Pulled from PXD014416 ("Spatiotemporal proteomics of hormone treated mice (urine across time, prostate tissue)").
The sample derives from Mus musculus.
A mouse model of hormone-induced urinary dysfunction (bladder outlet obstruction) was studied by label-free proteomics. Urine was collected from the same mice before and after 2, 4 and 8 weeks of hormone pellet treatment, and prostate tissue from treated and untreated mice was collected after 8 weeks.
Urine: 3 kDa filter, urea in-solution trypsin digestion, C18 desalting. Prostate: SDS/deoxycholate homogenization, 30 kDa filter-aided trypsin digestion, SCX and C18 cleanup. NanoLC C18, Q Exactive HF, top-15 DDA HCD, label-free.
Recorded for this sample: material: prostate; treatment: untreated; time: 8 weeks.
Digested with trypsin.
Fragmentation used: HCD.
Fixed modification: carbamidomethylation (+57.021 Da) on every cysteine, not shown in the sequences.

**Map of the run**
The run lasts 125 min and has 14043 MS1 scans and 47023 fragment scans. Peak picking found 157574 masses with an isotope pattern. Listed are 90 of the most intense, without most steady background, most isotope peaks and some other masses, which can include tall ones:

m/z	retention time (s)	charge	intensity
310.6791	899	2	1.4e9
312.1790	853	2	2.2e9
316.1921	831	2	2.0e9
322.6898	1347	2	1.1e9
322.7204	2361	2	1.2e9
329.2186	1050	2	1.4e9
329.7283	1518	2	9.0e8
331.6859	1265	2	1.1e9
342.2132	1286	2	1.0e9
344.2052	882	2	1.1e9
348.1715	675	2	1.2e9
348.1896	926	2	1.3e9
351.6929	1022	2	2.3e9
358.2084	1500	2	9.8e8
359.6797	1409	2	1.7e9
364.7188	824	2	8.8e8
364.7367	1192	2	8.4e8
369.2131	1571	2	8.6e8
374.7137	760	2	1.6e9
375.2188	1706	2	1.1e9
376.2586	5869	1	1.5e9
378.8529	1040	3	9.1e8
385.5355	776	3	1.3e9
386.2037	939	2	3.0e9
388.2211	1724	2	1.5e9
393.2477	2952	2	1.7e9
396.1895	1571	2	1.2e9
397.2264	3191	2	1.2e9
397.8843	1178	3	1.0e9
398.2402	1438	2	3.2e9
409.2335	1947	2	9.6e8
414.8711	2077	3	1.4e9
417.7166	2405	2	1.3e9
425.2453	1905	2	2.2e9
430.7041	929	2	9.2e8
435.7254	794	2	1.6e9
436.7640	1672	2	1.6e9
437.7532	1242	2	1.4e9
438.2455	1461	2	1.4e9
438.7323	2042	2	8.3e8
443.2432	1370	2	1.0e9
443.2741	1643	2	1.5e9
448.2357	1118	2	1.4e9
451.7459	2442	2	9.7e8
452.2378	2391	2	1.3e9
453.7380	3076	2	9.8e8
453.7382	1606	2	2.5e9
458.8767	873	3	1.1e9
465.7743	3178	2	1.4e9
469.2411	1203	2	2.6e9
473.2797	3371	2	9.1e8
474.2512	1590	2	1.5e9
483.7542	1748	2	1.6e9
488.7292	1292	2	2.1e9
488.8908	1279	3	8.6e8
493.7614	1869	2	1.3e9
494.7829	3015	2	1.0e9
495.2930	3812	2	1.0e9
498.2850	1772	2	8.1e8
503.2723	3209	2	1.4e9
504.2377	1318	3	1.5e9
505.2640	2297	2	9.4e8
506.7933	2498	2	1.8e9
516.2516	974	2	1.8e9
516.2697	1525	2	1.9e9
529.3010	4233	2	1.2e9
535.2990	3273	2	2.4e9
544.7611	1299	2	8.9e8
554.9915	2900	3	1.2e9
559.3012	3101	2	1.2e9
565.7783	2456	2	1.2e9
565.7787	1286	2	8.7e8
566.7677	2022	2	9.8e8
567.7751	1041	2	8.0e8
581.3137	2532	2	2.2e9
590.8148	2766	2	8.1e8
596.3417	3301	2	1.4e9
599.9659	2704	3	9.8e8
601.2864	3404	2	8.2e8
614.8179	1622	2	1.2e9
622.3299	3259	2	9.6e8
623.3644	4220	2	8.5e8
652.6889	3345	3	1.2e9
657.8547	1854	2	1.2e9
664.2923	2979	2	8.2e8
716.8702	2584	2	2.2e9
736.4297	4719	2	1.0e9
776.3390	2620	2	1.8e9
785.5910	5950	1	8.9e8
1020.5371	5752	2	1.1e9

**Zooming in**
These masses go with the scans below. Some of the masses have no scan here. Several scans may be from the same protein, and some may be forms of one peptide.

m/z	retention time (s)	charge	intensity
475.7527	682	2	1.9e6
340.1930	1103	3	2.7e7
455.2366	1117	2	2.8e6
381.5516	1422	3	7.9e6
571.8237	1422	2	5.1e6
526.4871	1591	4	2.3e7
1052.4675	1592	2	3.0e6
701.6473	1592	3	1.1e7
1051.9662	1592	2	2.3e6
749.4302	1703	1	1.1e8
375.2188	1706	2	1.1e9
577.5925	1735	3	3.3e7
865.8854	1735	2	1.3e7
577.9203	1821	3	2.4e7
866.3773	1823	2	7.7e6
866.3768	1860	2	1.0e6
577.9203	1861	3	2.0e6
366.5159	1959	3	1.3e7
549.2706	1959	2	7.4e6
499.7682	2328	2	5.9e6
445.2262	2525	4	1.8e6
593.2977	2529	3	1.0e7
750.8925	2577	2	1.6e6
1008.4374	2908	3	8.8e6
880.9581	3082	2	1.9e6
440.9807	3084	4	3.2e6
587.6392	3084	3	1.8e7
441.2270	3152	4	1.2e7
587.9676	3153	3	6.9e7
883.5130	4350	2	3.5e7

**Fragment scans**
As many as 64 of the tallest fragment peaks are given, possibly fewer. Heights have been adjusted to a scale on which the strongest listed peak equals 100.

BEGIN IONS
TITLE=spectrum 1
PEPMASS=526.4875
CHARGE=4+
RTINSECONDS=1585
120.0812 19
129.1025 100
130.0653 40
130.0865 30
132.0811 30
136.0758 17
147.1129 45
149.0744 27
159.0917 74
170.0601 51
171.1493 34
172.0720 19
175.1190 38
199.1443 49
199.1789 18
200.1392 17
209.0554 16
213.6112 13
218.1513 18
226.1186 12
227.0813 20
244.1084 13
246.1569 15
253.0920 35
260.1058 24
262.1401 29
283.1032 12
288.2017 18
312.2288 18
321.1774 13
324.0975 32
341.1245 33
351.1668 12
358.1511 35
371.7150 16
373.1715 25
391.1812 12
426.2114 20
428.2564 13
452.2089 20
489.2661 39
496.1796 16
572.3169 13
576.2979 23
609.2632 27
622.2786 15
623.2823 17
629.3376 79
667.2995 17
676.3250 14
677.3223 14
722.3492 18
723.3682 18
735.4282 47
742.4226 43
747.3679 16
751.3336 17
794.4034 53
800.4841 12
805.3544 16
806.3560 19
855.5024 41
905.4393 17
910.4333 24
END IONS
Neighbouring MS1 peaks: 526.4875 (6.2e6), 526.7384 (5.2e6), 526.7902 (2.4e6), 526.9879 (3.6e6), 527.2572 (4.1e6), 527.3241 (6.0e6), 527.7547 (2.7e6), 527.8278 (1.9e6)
Match: WGNINANGNDHYNNKEDK 0.90
From: Prostatic spermine-binding protein (Sbp, P15501)
Labelled peaks: 147.1129 y1 +K | 262.1401 y2 +D | 391.1812 y3 +E | 747.3679 y6 +NNK | 910.4333 y7 +Y | 667.2995 y11++ | 244.1084 b2 +WG | 358.1511 b3 +N | 129.1025 y1-H2O | 130.0865 y1-NH3 | 373.1715 y3-H2O | 341.1245 b3-NH3 | 136.0758 Y immonium | 159.0917 W immonium
Probably mixed in: VVLIGGKPDR (2+, m/z 527.32): 175.1190 y1 | 199.1443 b2 | 312.2288 b3 | 572.3169 y5 | 629.3376 y6 | 742.4226 y7 | 855.5024 y8

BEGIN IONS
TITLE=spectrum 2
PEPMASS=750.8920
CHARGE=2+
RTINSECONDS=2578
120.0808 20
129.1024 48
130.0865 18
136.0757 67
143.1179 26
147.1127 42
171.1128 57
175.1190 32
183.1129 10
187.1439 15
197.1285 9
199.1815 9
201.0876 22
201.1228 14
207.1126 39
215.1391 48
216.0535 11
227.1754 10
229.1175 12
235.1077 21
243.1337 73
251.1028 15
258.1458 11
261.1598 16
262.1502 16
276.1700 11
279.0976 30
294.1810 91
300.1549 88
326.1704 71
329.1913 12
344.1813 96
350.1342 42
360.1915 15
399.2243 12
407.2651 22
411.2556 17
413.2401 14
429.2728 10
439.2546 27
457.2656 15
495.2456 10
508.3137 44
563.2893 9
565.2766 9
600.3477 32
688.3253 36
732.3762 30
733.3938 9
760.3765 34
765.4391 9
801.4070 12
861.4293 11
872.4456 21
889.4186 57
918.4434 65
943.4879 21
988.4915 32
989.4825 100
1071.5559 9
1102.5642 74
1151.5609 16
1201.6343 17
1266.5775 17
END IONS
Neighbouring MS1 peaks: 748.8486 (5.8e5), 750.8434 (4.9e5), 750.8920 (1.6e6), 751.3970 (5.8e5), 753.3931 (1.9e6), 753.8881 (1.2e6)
Match: VAEVLAGEGHLYSR 0.99
From: Fatty acid synthase (Fasn, P19096)
Labelled peaks: 175.1190 y1 +R | 262.1502 y2 +S | 732.3762 y6 | 861.4293 y7 +E | 918.4434 y8 +G | 989.4825 y9 +A | 495.2456 y9++ | 1102.5642 y10 +L | 1201.6343 y11 +V | 171.1128 b2 +VA | 300.1549 b3 +E | 399.2243 b4 +V | 143.1179 a2 | 413.2401 internal-AEVL | 136.0757 Y immonium

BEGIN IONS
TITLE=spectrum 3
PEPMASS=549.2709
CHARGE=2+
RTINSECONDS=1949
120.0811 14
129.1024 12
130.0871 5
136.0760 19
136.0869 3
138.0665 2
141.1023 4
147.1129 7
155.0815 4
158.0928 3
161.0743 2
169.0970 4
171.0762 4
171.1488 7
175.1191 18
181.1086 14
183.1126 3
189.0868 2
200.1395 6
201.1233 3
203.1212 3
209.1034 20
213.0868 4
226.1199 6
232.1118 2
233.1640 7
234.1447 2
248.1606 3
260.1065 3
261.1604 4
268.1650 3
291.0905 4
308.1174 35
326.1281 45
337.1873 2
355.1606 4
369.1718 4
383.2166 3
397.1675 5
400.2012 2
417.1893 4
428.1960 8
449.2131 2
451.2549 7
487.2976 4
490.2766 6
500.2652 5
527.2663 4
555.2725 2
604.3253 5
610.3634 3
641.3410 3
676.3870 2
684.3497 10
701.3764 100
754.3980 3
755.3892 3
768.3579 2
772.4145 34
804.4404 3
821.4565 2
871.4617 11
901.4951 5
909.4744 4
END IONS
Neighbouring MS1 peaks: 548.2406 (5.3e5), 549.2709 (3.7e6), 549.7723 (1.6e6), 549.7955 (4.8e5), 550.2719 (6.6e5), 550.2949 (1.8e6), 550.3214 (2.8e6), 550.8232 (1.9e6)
Match: GMHAPGLCVR 0.99
From: Prostatic spermine-binding protein (Sbp, P15501)
Labelled peaks: 175.1191 y1 +R | 604.3253 y5 | 701.3764 y6 +P | 772.4145 y7 +A | 909.4744 y8 +H | 326.1281 b3 +GMH | 397.1675 b4 +A | 158.0928 y1-NH3 | 417.1893 y3-NH3 | 684.3497 y6-NH3 | 755.3892 y7-NH3 | 308.1174 b3-H2O | 161.0743 a2 | 369.1718 a4 | 141.1023 internal-AP-CO | 155.0815 internal-PG | 169.0970 internal-AP | 181.1086 internal-HA-CO | 209.1034 internal-HA | 226.1199 internal-APG | 232.1118 internal-CV-CO | 260.1065 internal-CV | 268.1650 internal-PGL | 428.1960 internal-PGLC | 527.2663 internal-PGLCV

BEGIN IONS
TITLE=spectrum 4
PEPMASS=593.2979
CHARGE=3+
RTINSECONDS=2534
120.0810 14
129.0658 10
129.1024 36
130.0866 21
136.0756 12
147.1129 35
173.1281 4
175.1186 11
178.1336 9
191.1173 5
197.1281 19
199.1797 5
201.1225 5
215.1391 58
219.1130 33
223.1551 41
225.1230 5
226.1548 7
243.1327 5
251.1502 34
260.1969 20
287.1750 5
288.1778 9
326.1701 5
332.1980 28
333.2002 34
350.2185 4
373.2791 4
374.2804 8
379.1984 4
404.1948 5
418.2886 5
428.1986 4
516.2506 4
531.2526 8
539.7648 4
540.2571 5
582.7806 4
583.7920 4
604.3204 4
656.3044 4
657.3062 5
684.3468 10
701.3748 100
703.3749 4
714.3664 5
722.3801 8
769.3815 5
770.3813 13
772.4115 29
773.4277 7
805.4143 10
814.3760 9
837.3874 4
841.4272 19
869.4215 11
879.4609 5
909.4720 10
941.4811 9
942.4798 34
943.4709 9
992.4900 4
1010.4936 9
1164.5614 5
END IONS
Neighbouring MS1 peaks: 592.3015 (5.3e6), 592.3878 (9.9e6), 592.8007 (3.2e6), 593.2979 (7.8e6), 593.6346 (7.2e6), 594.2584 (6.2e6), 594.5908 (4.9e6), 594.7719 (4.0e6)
Compared with scan 3, this peptide measures about 680.34 Da heavier. Recurring here: scan 3's y1, y5, y6, y7 and y8.
Match: HLVTVN[+0.9840]GM[+15.9949]HAPGLCVR 0.90
From: Prostatic spermine-binding protein (Sbp, P15501)
Labelled peaks: 175.1186 y1 +R | 604.3204 y5 | 701.3748 y6 +P | 772.4115 y7 +A | 909.4720 y8 +H | 251.1502 b2 +HL | 350.2185 b3 +V | 722.3801 b7 | 869.4215 b8 +M[+15.9949] | 684.3468 y6-NH3 | 1164.5614 y11-CH4SO | 805.4143 b8-CH4SO | 942.4798 b9-CH4SO | 223.1551 a2 | 841.4272 a8 | 428.1986 internal-PGLC

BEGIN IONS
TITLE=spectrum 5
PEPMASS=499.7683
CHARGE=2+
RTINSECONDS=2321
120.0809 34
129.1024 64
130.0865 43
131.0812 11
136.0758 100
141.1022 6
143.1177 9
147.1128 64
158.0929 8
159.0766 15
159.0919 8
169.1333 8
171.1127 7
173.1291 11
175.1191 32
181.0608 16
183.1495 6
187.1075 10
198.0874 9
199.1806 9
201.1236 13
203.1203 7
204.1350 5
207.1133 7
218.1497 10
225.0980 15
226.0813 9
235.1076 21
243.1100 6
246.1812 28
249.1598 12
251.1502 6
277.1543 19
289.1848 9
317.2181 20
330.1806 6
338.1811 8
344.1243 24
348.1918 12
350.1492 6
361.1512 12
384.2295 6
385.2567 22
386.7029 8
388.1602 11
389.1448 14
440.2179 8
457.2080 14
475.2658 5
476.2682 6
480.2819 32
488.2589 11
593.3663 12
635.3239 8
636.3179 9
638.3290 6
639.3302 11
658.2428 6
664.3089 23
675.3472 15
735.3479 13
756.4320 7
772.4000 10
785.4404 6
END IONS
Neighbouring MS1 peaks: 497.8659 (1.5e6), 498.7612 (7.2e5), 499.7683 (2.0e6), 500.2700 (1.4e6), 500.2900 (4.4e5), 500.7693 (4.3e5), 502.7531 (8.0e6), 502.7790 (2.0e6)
Match: QNYLYAVK 0.99
From: NADH dehydrogenase [ubiquinone] 1 subunit C2 (Ndufc2, Q9CQ54)
Labelled peaks: 147.1128 y1 +K | 246.1812 y2 +V | 317.2181 y3 +A | 480.2819 y4 +Y | 593.3663 y5 +L | 756.4320 y6 +Y | 243.1100 b2 +QN | 129.1024 y1-H2O | 130.0865 y1-NH3 | 225.0980 b2-H2O | 226.0813 b2-NH3 | 388.1602 b3-H2O | 389.1448 b3-NH3 | 664.3089 b5-H2O | 735.3479 b6-H2O | 143.1177 internal-AV-CO | 171.1127 internal-AV | 207.1133 internal-YA-CO | 235.1076 internal-YA | 249.1598 internal-YL-CO | 277.1543 internal-YL | 348.1918 internal-LYA | 440.2179 internal-YLY | 136.0758 Y immonium

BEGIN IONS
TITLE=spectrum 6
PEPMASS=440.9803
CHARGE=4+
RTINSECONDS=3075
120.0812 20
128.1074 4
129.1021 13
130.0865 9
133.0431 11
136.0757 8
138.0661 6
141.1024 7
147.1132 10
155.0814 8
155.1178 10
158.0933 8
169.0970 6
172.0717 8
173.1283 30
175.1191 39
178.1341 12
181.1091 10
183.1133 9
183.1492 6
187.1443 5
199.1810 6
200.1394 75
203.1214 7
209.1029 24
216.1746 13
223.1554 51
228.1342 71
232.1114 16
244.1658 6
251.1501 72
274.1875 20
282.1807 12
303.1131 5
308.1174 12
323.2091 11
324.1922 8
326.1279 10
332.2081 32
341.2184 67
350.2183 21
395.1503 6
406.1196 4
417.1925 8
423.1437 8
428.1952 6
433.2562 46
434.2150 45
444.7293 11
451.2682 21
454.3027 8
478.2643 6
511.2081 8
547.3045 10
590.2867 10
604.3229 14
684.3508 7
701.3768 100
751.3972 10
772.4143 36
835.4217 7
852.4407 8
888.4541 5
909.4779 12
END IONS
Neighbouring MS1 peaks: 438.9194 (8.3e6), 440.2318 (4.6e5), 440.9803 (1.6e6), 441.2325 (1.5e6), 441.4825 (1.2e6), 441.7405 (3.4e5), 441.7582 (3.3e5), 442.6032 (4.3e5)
Against scan 3, the neutral mass is about 663.36 Da heavier. Recurring here: scan 3's y1, y5, y6, y7 and y8.
Match: HLVTVNGMHAPGLCVR 0.99
From: Prostatic spermine-binding protein (Sbp, P15501)
Labelled peaks: 175.1191 y1 +R | 274.1875 y2 +V | 434.2150 y3 +C | 547.3045 y4 +L | 604.3229 y5 +G | 701.3768 y6 +P | 772.4143 y7 +A | 909.4779 y8 +H | 251.1501 b2 +HL | 350.2183 b3 +V | 451.2682 b4 +T | 852.4407 b8 | 158.0933 y1-NH3 | 417.1925 y3-NH3 | 684.3508 y6-NH3 | 332.2081 b3-H2O | 433.2562 b4-H2O | 835.4217 b8-NH3 | 223.1554 a2 | 141.1024 internal-AP-CO | 155.0814 internal-PG | 169.0970 internal-AP | 172.0717 internal-NG | 181.1091 internal-HA-CO | 209.1029 internal-HA | 303.1131 internal-NGM | 326.1279 internal-GMH | 428.1952 internal-PGLC | 133.0431 C(cam) immonium

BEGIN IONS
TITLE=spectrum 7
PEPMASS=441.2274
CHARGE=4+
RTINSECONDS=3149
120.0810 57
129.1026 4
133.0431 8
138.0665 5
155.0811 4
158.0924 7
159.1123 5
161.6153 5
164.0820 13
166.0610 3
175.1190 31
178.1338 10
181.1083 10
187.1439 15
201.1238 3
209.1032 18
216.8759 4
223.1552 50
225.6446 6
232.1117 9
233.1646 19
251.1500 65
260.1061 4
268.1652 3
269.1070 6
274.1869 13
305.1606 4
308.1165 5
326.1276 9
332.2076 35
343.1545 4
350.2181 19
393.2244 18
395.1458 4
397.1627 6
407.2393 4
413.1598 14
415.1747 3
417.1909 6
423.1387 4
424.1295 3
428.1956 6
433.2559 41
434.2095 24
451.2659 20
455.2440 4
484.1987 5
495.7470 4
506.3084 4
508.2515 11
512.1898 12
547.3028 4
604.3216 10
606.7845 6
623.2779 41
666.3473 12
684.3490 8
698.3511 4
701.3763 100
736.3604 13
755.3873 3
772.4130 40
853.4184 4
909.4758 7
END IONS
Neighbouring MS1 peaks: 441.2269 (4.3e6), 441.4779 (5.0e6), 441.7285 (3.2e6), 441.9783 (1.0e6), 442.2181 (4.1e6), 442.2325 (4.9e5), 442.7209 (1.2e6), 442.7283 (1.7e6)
Relative to scan 6, this peptide measures about 0.99 Da heavier. The peaks in common include that scan's b4, y1, y2, y4, y5, y6, y7 and y8. Moved by the same mass: that scan's b8 to 853.4184.
Match: HLVTVN[+0.9840]GMHAPGLCVR 0.95
From: Prostatic spermine-binding protein (Sbp, P15501)
Labelled peaks: 175.1190 y1 +R | 274.1869 y2 +V | 547.3028 y4 +LC | 604.3216 y5 +G | 701.3763 y6 +P | 772.4130 y7 +A | 909.4758 y8 +H | 455.2440 y8++ | 606.7845 y11++ +N[+0.9840]GM | 251.1500 b2 +HL | 350.2181 b3 +V | 451.2659 b4 +T | 853.4184 b8 | 495.7470 b9++ +H | 158.0924 y1-NH3 | 417.1909 y3-NH3 | 684.3490 y6-NH3 | 755.3873 y7-NH3 | 332.2076 b3-H2O | 433.2559 b4-H2O | 223.1552 a2 | 155.0811 internal-PG | 181.1083 internal-HA-CO | 201.1238 internal-VT | 209.1032 internal-HA | 232.1117 internal-CV-CO | 260.1061 internal-CV | 268.1652 internal-PGL | 269.1070 internal-MH | 326.1276 internal-GMH | 397.1627 internal-GMHA | 428.1956 internal-PGLC | 133.0431 C(cam) immonium

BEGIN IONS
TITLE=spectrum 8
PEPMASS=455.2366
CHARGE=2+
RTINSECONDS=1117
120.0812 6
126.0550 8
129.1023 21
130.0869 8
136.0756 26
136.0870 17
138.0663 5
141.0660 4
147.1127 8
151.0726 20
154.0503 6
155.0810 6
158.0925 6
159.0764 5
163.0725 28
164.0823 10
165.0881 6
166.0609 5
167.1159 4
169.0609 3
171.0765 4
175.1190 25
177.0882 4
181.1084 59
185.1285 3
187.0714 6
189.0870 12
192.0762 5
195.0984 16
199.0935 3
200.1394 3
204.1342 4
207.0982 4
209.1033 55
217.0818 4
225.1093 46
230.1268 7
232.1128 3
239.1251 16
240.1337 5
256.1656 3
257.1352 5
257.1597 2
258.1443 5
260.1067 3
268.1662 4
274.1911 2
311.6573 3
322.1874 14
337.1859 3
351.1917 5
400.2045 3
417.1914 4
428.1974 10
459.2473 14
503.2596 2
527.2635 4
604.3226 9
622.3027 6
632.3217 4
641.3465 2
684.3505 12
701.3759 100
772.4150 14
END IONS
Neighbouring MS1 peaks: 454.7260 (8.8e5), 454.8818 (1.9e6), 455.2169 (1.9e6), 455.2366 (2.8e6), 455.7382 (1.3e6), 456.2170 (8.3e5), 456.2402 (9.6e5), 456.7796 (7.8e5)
Compared with scan 3, this peptide measures about 188.07 Da lighter. The peaks in common include that scan's y1, y5, y6 and y7. Moved by the same mass: that scan's b4 to 209.1033 (b2 here).
Match: HAPGLCVR 0.90
From: Prostatic spermine-binding protein (Sbp, P15501)
Labelled peaks: 175.1190 y1 +R | 604.3226 y5 | 701.3759 y6 +P | 351.1917 y6++ | 772.4150 y7 +A | 209.1033 b2 +HA | 158.0925 y1-NH3 | 257.1597 y2-NH3 | 417.1914 y3-NH3 | 684.3505 y6-NH3 | 181.1084 a2 | 155.0810 internal-PG | 232.1128 internal-CV-CO | 260.1067 internal-CV | 268.1662 internal-PGL | 428.1974 internal-PGLC | 527.2635 internal-PGLCV

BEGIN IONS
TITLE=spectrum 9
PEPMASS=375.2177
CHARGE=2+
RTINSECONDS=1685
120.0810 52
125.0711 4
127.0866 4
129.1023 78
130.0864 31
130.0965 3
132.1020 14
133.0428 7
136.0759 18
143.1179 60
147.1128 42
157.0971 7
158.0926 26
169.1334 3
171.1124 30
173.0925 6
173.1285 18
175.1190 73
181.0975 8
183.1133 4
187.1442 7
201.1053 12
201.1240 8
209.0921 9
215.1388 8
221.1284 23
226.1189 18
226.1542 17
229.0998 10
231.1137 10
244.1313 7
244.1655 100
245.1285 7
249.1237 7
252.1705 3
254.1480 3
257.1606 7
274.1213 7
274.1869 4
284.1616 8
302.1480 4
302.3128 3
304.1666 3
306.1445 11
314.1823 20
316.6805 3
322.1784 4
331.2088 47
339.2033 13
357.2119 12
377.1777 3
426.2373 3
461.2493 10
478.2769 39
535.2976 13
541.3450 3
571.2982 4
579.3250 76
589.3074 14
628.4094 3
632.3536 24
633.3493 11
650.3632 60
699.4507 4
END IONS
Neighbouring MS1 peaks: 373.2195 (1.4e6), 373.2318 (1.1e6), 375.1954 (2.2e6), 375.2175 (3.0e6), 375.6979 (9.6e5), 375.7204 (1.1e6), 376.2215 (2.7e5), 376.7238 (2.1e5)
Match: VATFGVR 0.99
From: Prostatic spermine-binding protein (Sbp, P15501)
Labelled peaks: 175.1190 y1 +R | 274.1869 y2 +V | 331.2088 y3 +G | 478.2769 y4 +F | 579.3250 y5 +T | 650.3632 y6 +A | 171.1124 b2 +VA | 158.0926 y1-NH3 | 257.1606 y2-NH3 | 314.1823 y3-NH3 | 461.2493 y4-NH3 | 632.3536 y6-H2O | 316.6805 y6-H2O++ | 254.1480 b3-H2O | 143.1179 a2 | 244.1655 a3 | 129.1023 internal-GV-CO | 157.0971 internal-GV | 173.0925 internal-AT | 221.1284 internal-TF-CO | 231.1137 internal-TF-H2O | 249.1237 internal-TF | 304.1666 internal-FGV | 306.1445 internal-TFG | 120.0810 F immonium

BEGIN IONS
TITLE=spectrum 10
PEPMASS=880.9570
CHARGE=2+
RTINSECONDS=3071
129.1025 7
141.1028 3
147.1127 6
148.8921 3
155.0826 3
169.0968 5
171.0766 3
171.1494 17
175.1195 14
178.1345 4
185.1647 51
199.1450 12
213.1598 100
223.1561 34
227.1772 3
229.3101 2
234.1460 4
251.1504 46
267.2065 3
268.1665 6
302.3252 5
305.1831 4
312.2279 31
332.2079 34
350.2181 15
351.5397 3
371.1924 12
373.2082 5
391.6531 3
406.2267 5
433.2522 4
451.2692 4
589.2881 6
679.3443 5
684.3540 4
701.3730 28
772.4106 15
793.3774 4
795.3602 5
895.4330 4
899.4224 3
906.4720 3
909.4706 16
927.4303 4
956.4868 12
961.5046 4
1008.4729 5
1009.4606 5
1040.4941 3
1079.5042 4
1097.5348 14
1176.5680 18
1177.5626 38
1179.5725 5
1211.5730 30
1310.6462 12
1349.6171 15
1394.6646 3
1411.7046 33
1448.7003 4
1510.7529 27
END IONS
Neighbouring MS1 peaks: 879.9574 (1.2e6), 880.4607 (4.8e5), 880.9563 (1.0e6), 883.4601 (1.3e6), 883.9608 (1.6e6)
Same neutral mass as scan 6, at another charge and at about the same time. Shared peaks include that scan's b2, b3, b4, y1, y6, y7 and y8.
Match: HLVTVNGMHAPGLCVR 0.99
From: Prostatic spermine-binding protein (Sbp, P15501)
Labelled peaks: 175.1195 y1 +R | 701.3730 y6 | 772.4106 y7 +A | 909.4706 y8 +H | 1097.5348 y10 +GM | 1211.5730 y11 +N | 1310.6462 y12 +V | 1411.7046 y13 +T | 1510.7529 y14 +V | 251.1504 b2 +HL | 350.2181 b3 +V | 451.2692 b4 +T | 684.3540 y6-NH3 | 1394.6646 y13-NH3 | 332.2079 b3-H2O | 433.2522 b4-H2O | 223.1561 a2 | 141.1028 internal-AP-CO | 155.0826 internal-PG | 169.0968 internal-AP | 185.1647 internal-LV-CO | 213.1598 internal-LV | 268.1665 internal-PGL

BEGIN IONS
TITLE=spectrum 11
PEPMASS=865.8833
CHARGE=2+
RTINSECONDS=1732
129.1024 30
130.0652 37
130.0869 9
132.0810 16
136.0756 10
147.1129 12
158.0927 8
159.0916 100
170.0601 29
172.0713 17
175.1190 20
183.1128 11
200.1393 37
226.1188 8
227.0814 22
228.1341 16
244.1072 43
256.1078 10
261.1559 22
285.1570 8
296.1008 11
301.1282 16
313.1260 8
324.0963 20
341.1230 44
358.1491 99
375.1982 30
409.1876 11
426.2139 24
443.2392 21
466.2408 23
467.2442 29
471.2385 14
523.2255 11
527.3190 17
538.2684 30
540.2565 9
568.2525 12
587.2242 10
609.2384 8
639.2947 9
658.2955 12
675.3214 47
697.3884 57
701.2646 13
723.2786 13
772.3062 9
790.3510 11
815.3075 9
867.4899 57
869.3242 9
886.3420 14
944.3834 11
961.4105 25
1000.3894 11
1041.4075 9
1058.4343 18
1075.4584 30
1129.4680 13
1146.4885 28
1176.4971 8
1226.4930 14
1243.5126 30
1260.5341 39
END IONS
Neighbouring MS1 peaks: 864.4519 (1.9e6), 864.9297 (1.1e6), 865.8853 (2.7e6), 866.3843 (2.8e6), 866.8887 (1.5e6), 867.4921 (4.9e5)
Compared with scan 1, the neutral mass is about 372.17 Da lighter. The peaks in common include that scan's b2, b3 and y1. Moved by the same mass: that scan's y6 to 375.1982 (y3 here), y7 to 538.2684 (y4 here).
Match: WGNINANGNDHYNNK 0.99
From: Prostatic spermine-binding protein (Sbp, P15501)
Labelled peaks: 147.1129 y1 +K | 261.1559 y2 +N | 375.1982 y3 +N | 538.2684 y4 +Y | 675.3214 y5 +H | 790.3510 y6 +D | 961.4105 y8 +GN | 1075.4584 y9 +N | 1146.4885 y10 +A | 1260.5341 y11 +N | 244.1072 b2 +WG | 358.1491 b3 +N | 471.2385 b4 +I | 129.1024 y1-H2O | 130.0869 y1-NH3 | 658.2955 y5-NH3 | 944.3834 y8-NH3 | 1058.4343 y9-NH3 | 1129.4680 y10-NH3 | 1243.5126 y11-NH3 | 341.1230 b3-NH3 | 568.2525 b5-NH3 | 639.2947 b6-NH3 | 1176.4971 b11-NH3 | 443.2392 a4 | 172.0713 internal-GN | 200.1393 internal-NI-CO | 228.1341 internal-NI | 285.1570 internal-GNI | 301.1282 internal-HY | 136.0756 Y immonium | 159.0916 W immonium

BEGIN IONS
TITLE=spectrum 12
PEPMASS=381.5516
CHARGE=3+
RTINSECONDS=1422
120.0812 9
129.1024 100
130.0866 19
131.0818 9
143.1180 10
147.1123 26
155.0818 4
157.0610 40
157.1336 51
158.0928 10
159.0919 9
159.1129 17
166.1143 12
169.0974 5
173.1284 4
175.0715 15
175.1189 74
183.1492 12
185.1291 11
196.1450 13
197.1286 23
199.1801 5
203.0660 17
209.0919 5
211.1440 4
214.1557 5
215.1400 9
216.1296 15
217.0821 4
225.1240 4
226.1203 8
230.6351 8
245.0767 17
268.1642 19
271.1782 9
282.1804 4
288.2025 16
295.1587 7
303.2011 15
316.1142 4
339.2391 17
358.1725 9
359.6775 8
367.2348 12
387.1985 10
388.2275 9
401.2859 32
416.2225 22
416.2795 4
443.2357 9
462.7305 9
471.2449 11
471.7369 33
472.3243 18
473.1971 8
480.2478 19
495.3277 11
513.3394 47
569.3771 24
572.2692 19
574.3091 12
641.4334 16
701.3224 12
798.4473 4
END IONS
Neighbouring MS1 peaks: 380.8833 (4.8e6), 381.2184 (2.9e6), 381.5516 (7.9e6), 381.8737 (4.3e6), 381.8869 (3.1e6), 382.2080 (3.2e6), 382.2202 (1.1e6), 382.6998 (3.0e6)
Match: SDEAVKPLGVK 0.99
From: Fatty acid synthase (Fasn, P19096)
Labelled peaks: 147.1123 y1 +K | 303.2011 y3 +GV | 513.3394 y5 +PL | 641.4334 y6 +K | 203.0660 b2 +SD | 129.1024 y1-H2O | 130.0866 y1-NH3 | 175.0715 a2

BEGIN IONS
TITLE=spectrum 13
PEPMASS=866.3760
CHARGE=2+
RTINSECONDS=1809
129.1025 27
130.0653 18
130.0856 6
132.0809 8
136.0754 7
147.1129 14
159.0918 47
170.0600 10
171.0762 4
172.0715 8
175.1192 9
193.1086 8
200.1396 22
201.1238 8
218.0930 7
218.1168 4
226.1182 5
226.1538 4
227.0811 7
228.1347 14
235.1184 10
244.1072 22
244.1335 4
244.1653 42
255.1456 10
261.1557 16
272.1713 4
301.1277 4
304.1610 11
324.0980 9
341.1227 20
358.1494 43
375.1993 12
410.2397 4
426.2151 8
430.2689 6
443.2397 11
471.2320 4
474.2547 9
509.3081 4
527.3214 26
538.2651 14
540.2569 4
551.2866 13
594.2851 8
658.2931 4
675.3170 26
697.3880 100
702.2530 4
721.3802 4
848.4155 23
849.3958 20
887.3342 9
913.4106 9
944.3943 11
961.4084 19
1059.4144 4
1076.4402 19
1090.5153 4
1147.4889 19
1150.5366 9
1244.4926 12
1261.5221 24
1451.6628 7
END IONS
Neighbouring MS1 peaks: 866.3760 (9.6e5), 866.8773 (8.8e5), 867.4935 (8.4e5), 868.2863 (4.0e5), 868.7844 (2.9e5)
Relative to scan 11, the neutral mass is about 0.99 Da heavier. Recurring here: that scan's b3, b4, y1, y2, y3, y4, y5 and y8. Shifted by that mass: scan 11's y9 to 1076.4402, y10 to 1147.4889, y11 to 1261.5221.
Match: WGNINAN[+0.9840]GNDHYNNK 0.99
From: Prostatic spermine-binding protein (Sbp, P15501)
Labelled peaks: 147.1129 y1 +K | 261.1557 y2 +N | 375.1993 y3 +N | 538.2651 y4 +Y | 675.3170 y5 +H | 961.4084 y8 +GND | 1076.4402 y9 +N[+0.9840] | 1147.4889 y10 +A | 1261.5221 y11 +N | 244.1072 b2 +WG | 358.1494 b3 +N | 471.2320 b4 +I | 129.1025 y1-H2O | 130.0856 y1-NH3 | 244.1335 y2-NH3 | 658.2931 y5-NH3 | 944.3943 y8-NH3 | 1059.4144 y9-NH3 | 1244.4926 y11-NH3 | 341.1227 b3-NH3 | 443.2397 a4 | 136.0754 Y immonium | 159.0918 W immonium

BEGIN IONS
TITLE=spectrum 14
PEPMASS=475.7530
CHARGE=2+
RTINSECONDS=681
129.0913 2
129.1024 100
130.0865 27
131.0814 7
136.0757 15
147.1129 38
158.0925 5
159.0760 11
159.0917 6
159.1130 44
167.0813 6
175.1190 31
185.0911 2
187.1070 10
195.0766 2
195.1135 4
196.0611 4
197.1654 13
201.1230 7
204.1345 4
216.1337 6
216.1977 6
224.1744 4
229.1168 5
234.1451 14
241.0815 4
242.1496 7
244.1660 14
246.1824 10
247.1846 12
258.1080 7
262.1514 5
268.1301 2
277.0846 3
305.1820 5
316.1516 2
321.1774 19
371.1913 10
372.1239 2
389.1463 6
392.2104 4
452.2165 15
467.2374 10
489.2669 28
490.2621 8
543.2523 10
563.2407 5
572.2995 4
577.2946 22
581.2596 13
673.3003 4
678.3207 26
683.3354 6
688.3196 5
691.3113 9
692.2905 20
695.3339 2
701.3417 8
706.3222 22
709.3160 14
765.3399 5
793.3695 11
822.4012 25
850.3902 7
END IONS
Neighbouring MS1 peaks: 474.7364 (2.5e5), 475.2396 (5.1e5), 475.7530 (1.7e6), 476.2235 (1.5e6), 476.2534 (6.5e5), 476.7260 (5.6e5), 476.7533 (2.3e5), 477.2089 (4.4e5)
Match: KLQEMSSK 0.99
From: Fatty acid synthase (Fasn, P19096)
Labelled peaks: 147.1129 y1 +K | 234.1451 y2 +S | 321.1774 y3 +S | 452.2165 y4 +M | 581.2596 y5 +E | 709.3160 y6 +Q | 822.4012 y7 +L | 129.1024 y1-H2O | 130.0865 y1-NH3 | 216.1337 y2-H2O | 691.3113 y6-H2O | 692.2905 y6-NH3 | 224.1744 b2-H2O | 467.2374 prec-NH3++ | 371.1913 internal-LQE | 389.1463 internal-QEM

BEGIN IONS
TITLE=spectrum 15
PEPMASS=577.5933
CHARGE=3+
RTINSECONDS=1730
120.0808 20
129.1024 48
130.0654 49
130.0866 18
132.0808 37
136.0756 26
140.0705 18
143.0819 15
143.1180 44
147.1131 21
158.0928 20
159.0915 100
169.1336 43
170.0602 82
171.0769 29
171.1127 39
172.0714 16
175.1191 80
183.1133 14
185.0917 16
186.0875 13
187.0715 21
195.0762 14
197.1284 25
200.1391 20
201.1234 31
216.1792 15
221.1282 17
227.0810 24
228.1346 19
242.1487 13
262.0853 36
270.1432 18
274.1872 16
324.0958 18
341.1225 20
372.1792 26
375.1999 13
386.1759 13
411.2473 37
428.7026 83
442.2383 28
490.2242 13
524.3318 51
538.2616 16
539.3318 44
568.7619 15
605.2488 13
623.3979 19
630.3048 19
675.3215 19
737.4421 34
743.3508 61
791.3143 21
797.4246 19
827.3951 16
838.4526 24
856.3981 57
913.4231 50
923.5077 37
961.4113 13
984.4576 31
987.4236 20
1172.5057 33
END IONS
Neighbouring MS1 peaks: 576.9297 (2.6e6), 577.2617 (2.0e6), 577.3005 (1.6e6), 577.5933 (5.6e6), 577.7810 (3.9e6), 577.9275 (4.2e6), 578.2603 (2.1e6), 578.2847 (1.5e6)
The same neutral mass as scan 11, in a different charge state and at about the same time. Shared peaks include that scan's y1, y3, y4, y5 and y8.
Match: WGNINANGNDHYNNK 0.90
From: Prostatic spermine-binding protein (Sbp, P15501)
Labelled peaks: 147.1131 y1 +K | 375.1999 y3 +NN | 538.2616 y4 +Y | 675.3215 y5 +H | 961.4113 y8 +GND | 129.1024 y1-H2O | 130.0866 y1-NH3 | 341.1225 b3-NH3 | 136.0756 Y immonium | 159.0915 W immonium

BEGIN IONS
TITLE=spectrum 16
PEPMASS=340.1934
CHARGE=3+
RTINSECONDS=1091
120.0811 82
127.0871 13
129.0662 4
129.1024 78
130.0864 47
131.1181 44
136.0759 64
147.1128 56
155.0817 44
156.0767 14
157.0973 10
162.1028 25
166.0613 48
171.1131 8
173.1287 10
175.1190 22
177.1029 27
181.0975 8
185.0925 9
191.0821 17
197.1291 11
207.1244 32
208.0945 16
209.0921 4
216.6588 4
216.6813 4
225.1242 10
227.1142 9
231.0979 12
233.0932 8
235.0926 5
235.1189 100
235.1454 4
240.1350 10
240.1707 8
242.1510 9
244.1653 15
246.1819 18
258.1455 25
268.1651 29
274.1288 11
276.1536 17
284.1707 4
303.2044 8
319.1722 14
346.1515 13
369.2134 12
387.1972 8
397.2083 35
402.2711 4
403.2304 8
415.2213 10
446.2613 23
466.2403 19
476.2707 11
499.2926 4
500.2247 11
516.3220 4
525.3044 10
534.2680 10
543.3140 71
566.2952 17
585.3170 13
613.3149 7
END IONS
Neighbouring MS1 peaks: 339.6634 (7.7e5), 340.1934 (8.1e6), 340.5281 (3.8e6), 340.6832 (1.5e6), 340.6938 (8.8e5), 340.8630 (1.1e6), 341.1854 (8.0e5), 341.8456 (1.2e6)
Match: LQPHPGLEK 0.99
From: Malectin (Mlec, Q6ZQI3)
Labelled peaks: 147.1128 y1 +K | 276.1536 y2 +E | 446.2613 y4 +GL | 543.3140 y5 +P | 242.1510 b2 +LQ | 129.1024 y1-H2O | 130.0864 y1-NH3 | 258.1455 y2-H2O | 525.3044 y5-H2O | 225.1242 b2-NH3 | 613.3149 b6-NH3 | 268.1651 internal-PGL | 397.2083 internal-PGLE

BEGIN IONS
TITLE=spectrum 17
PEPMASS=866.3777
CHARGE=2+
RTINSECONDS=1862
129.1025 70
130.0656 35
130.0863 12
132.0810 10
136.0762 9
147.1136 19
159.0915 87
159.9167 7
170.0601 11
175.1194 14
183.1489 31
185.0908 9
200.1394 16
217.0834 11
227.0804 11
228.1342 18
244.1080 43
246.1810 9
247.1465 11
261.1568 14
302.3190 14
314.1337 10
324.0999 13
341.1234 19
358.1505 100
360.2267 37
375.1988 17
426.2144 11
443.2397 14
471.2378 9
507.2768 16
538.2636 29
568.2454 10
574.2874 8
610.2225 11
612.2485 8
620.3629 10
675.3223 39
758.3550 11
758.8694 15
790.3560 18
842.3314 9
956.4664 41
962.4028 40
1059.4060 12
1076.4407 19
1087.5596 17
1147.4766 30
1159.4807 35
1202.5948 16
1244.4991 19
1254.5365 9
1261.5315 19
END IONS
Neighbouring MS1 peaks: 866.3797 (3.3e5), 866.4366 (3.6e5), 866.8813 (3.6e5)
The same precursor as scan 13. A modification may sit on another residue here, which would move the fragments between the two sites. Shared peaks include scan 13's y1, y2, y3, y4, y5, y9, y10 and y11.
Match: WGNINANGN[+0.9840]DHYNNK 0.95
From: Prostatic spermine-binding protein (Sbp, P15501)
Labelled peaks: 147.1136 y1 +K | 261.1568 y2 +N | 375.1988 y3 +N | 538.2636 y4 +Y | 675.3223 y5 +H | 790.3560 y6 +D | 962.4028 y8 +GN[+0.9840] | 1076.4407 y9 +N | 1147.4766 y10 +A | 1261.5315 y11 +N | 244.1080 b2 +WG | 358.1505 b3 +N | 471.2378 b4 +I | 129.1025 y1-H2O | 130.0863 y1-NH3 | 1059.4060 y9-NH3 | 1244.4991 y11-NH3 | 341.1234 b3-NH3 | 568.2454 b5-NH3 | 443.2397 a4 | 200.1394 internal-NI-CO | 228.1342 internal-NI | 136.0762 Y immonium | 159.0915 W immonium

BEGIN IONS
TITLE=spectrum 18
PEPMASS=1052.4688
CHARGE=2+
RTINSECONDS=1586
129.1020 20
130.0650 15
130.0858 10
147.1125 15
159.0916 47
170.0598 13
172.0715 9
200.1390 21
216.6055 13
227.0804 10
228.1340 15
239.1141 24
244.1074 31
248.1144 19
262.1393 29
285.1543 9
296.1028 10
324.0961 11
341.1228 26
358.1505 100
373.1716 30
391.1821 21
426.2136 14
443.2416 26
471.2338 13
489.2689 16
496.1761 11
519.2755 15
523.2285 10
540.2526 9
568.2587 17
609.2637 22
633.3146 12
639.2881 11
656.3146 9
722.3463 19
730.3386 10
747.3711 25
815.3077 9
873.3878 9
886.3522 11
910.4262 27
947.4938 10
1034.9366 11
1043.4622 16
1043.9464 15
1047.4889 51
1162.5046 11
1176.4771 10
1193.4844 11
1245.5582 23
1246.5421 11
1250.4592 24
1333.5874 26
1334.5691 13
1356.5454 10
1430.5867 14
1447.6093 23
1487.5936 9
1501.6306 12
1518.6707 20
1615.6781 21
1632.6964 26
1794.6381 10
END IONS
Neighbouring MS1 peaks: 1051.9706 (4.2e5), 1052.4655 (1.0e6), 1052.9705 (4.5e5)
Match: WGNINANGNDHYNNKEDK isolated at M+1 0.99
From: Prostatic spermine-binding protein (Sbp, P15501)
Labelled peaks: 147.1125 y1 +K | 262.1393 y2 +D | 391.1821 y3 +E | 519.2755 y4 +K | 633.3146 y5 +N | 910.4262 y7 +YN | 1047.4889 y8 +H | 1162.5046 y9 +D | 1333.5874 y11 +GN | 1447.6093 y12 +N | 1632.6964 y14 +NA | 873.3878 y15++ +I | 244.1074 b2 +WG | 358.1505 b3 +N | 471.2338 b4 +I | 656.3146 b6 +NA | 129.1020 y1-H2O | 130.0858 y1-NH3 | 373.1716 y3-H2O | 730.3386 y6-NH3 | 1430.5867 y12-NH3 | 1501.6306 y13-NH3 | 1615.6781 y14-NH3 | 341.1228 b3-NH3 | 639.2881 b6-NH3 | 1176.4771 b11-NH3 | 443.2416 a4 | 1043.4622 prec-NH3++ | 172.0715 internal-GN | 200.1390 internal-NI-CO | 228.1340 internal-NI | 285.1543 internal-GNI | 159.0916 W immonium

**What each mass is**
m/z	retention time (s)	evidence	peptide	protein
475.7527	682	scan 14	KLQEMSSK	Fasn
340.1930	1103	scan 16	LQPHPGLEK	Mlec
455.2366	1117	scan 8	HAPGLCVR	Sbp
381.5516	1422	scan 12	SDEAVKPLGVK	Fasn
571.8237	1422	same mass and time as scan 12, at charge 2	SDEAVKPLGVK	Fasn
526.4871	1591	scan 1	WGNINANGNDHYNNKEDK	Sbp
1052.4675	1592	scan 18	WGNINANGNDHYNNKEDK isolated at M+1	Sbp
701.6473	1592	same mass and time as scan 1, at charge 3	WGNINANGNDHYNNKEDK	Sbp
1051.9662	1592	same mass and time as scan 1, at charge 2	WGNINANGNDHYNNKEDK	Sbp
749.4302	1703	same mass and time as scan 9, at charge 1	VATFGVR	Sbp
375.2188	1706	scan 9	VATFGVR	Sbp
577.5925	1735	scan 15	WGNINANGNDHYNNK	Sbp
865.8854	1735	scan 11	WGNINANGNDHYNNK	Sbp
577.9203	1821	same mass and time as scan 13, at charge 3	WGNINAN[+0.9840]GNDHYNNK	Sbp
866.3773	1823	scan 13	WGNINAN[+0.9840]GNDHYNNK	Sbp
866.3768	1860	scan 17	WGNINANGN[+0.9840]DHYNNK	Sbp
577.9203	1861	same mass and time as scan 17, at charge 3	WGNINANGN[+0.9840]DHYNNK	Sbp
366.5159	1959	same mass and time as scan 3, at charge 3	GMHAPGLCVR	Sbp
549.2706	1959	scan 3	GMHAPGLCVR	Sbp
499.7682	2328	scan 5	QNYLYAVK	Ndufc2
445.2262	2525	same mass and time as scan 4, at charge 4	HLVTVN[+0.9840]GM[+15.9949]HAPGLCVR	Sbp
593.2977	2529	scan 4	HLVTVN[+0.9840]GM[+15.9949]HAPGLCVR	Sbp
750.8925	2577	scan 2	VAEVLAGEGHLYSR	Fasn
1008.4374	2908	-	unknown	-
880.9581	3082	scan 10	HLVTVNGMHAPGLCVR	Sbp
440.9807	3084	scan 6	HLVTVNGMHAPGLCVR	Sbp
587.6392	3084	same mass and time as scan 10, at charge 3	HLVTVNGMHAPGLCVR	Sbp
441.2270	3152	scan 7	HLVTVN[+0.9840]GMHAPGLCVR	Sbp
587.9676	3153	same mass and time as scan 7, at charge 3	HLVTVN[+0.9840]GMHAPGLCVR	Sbp
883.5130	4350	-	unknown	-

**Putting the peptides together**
- Scans 1, 3, 4, 6, 7, 8, 9, 10, 11, 13, 15, 17 and 18: 6 peptides of Prostatic spermine-binding protein (Sbp, P15501). These scans cover residues 108-114, 128-143 and 149-166 of its 199 residues.
- Scans 2, 12 and 14: 3 peptides of Fatty acid synthase (Fasn, P19096). These scans cover residues 523-533, 1237-1250 and 2180-2187 of its 2504 residues.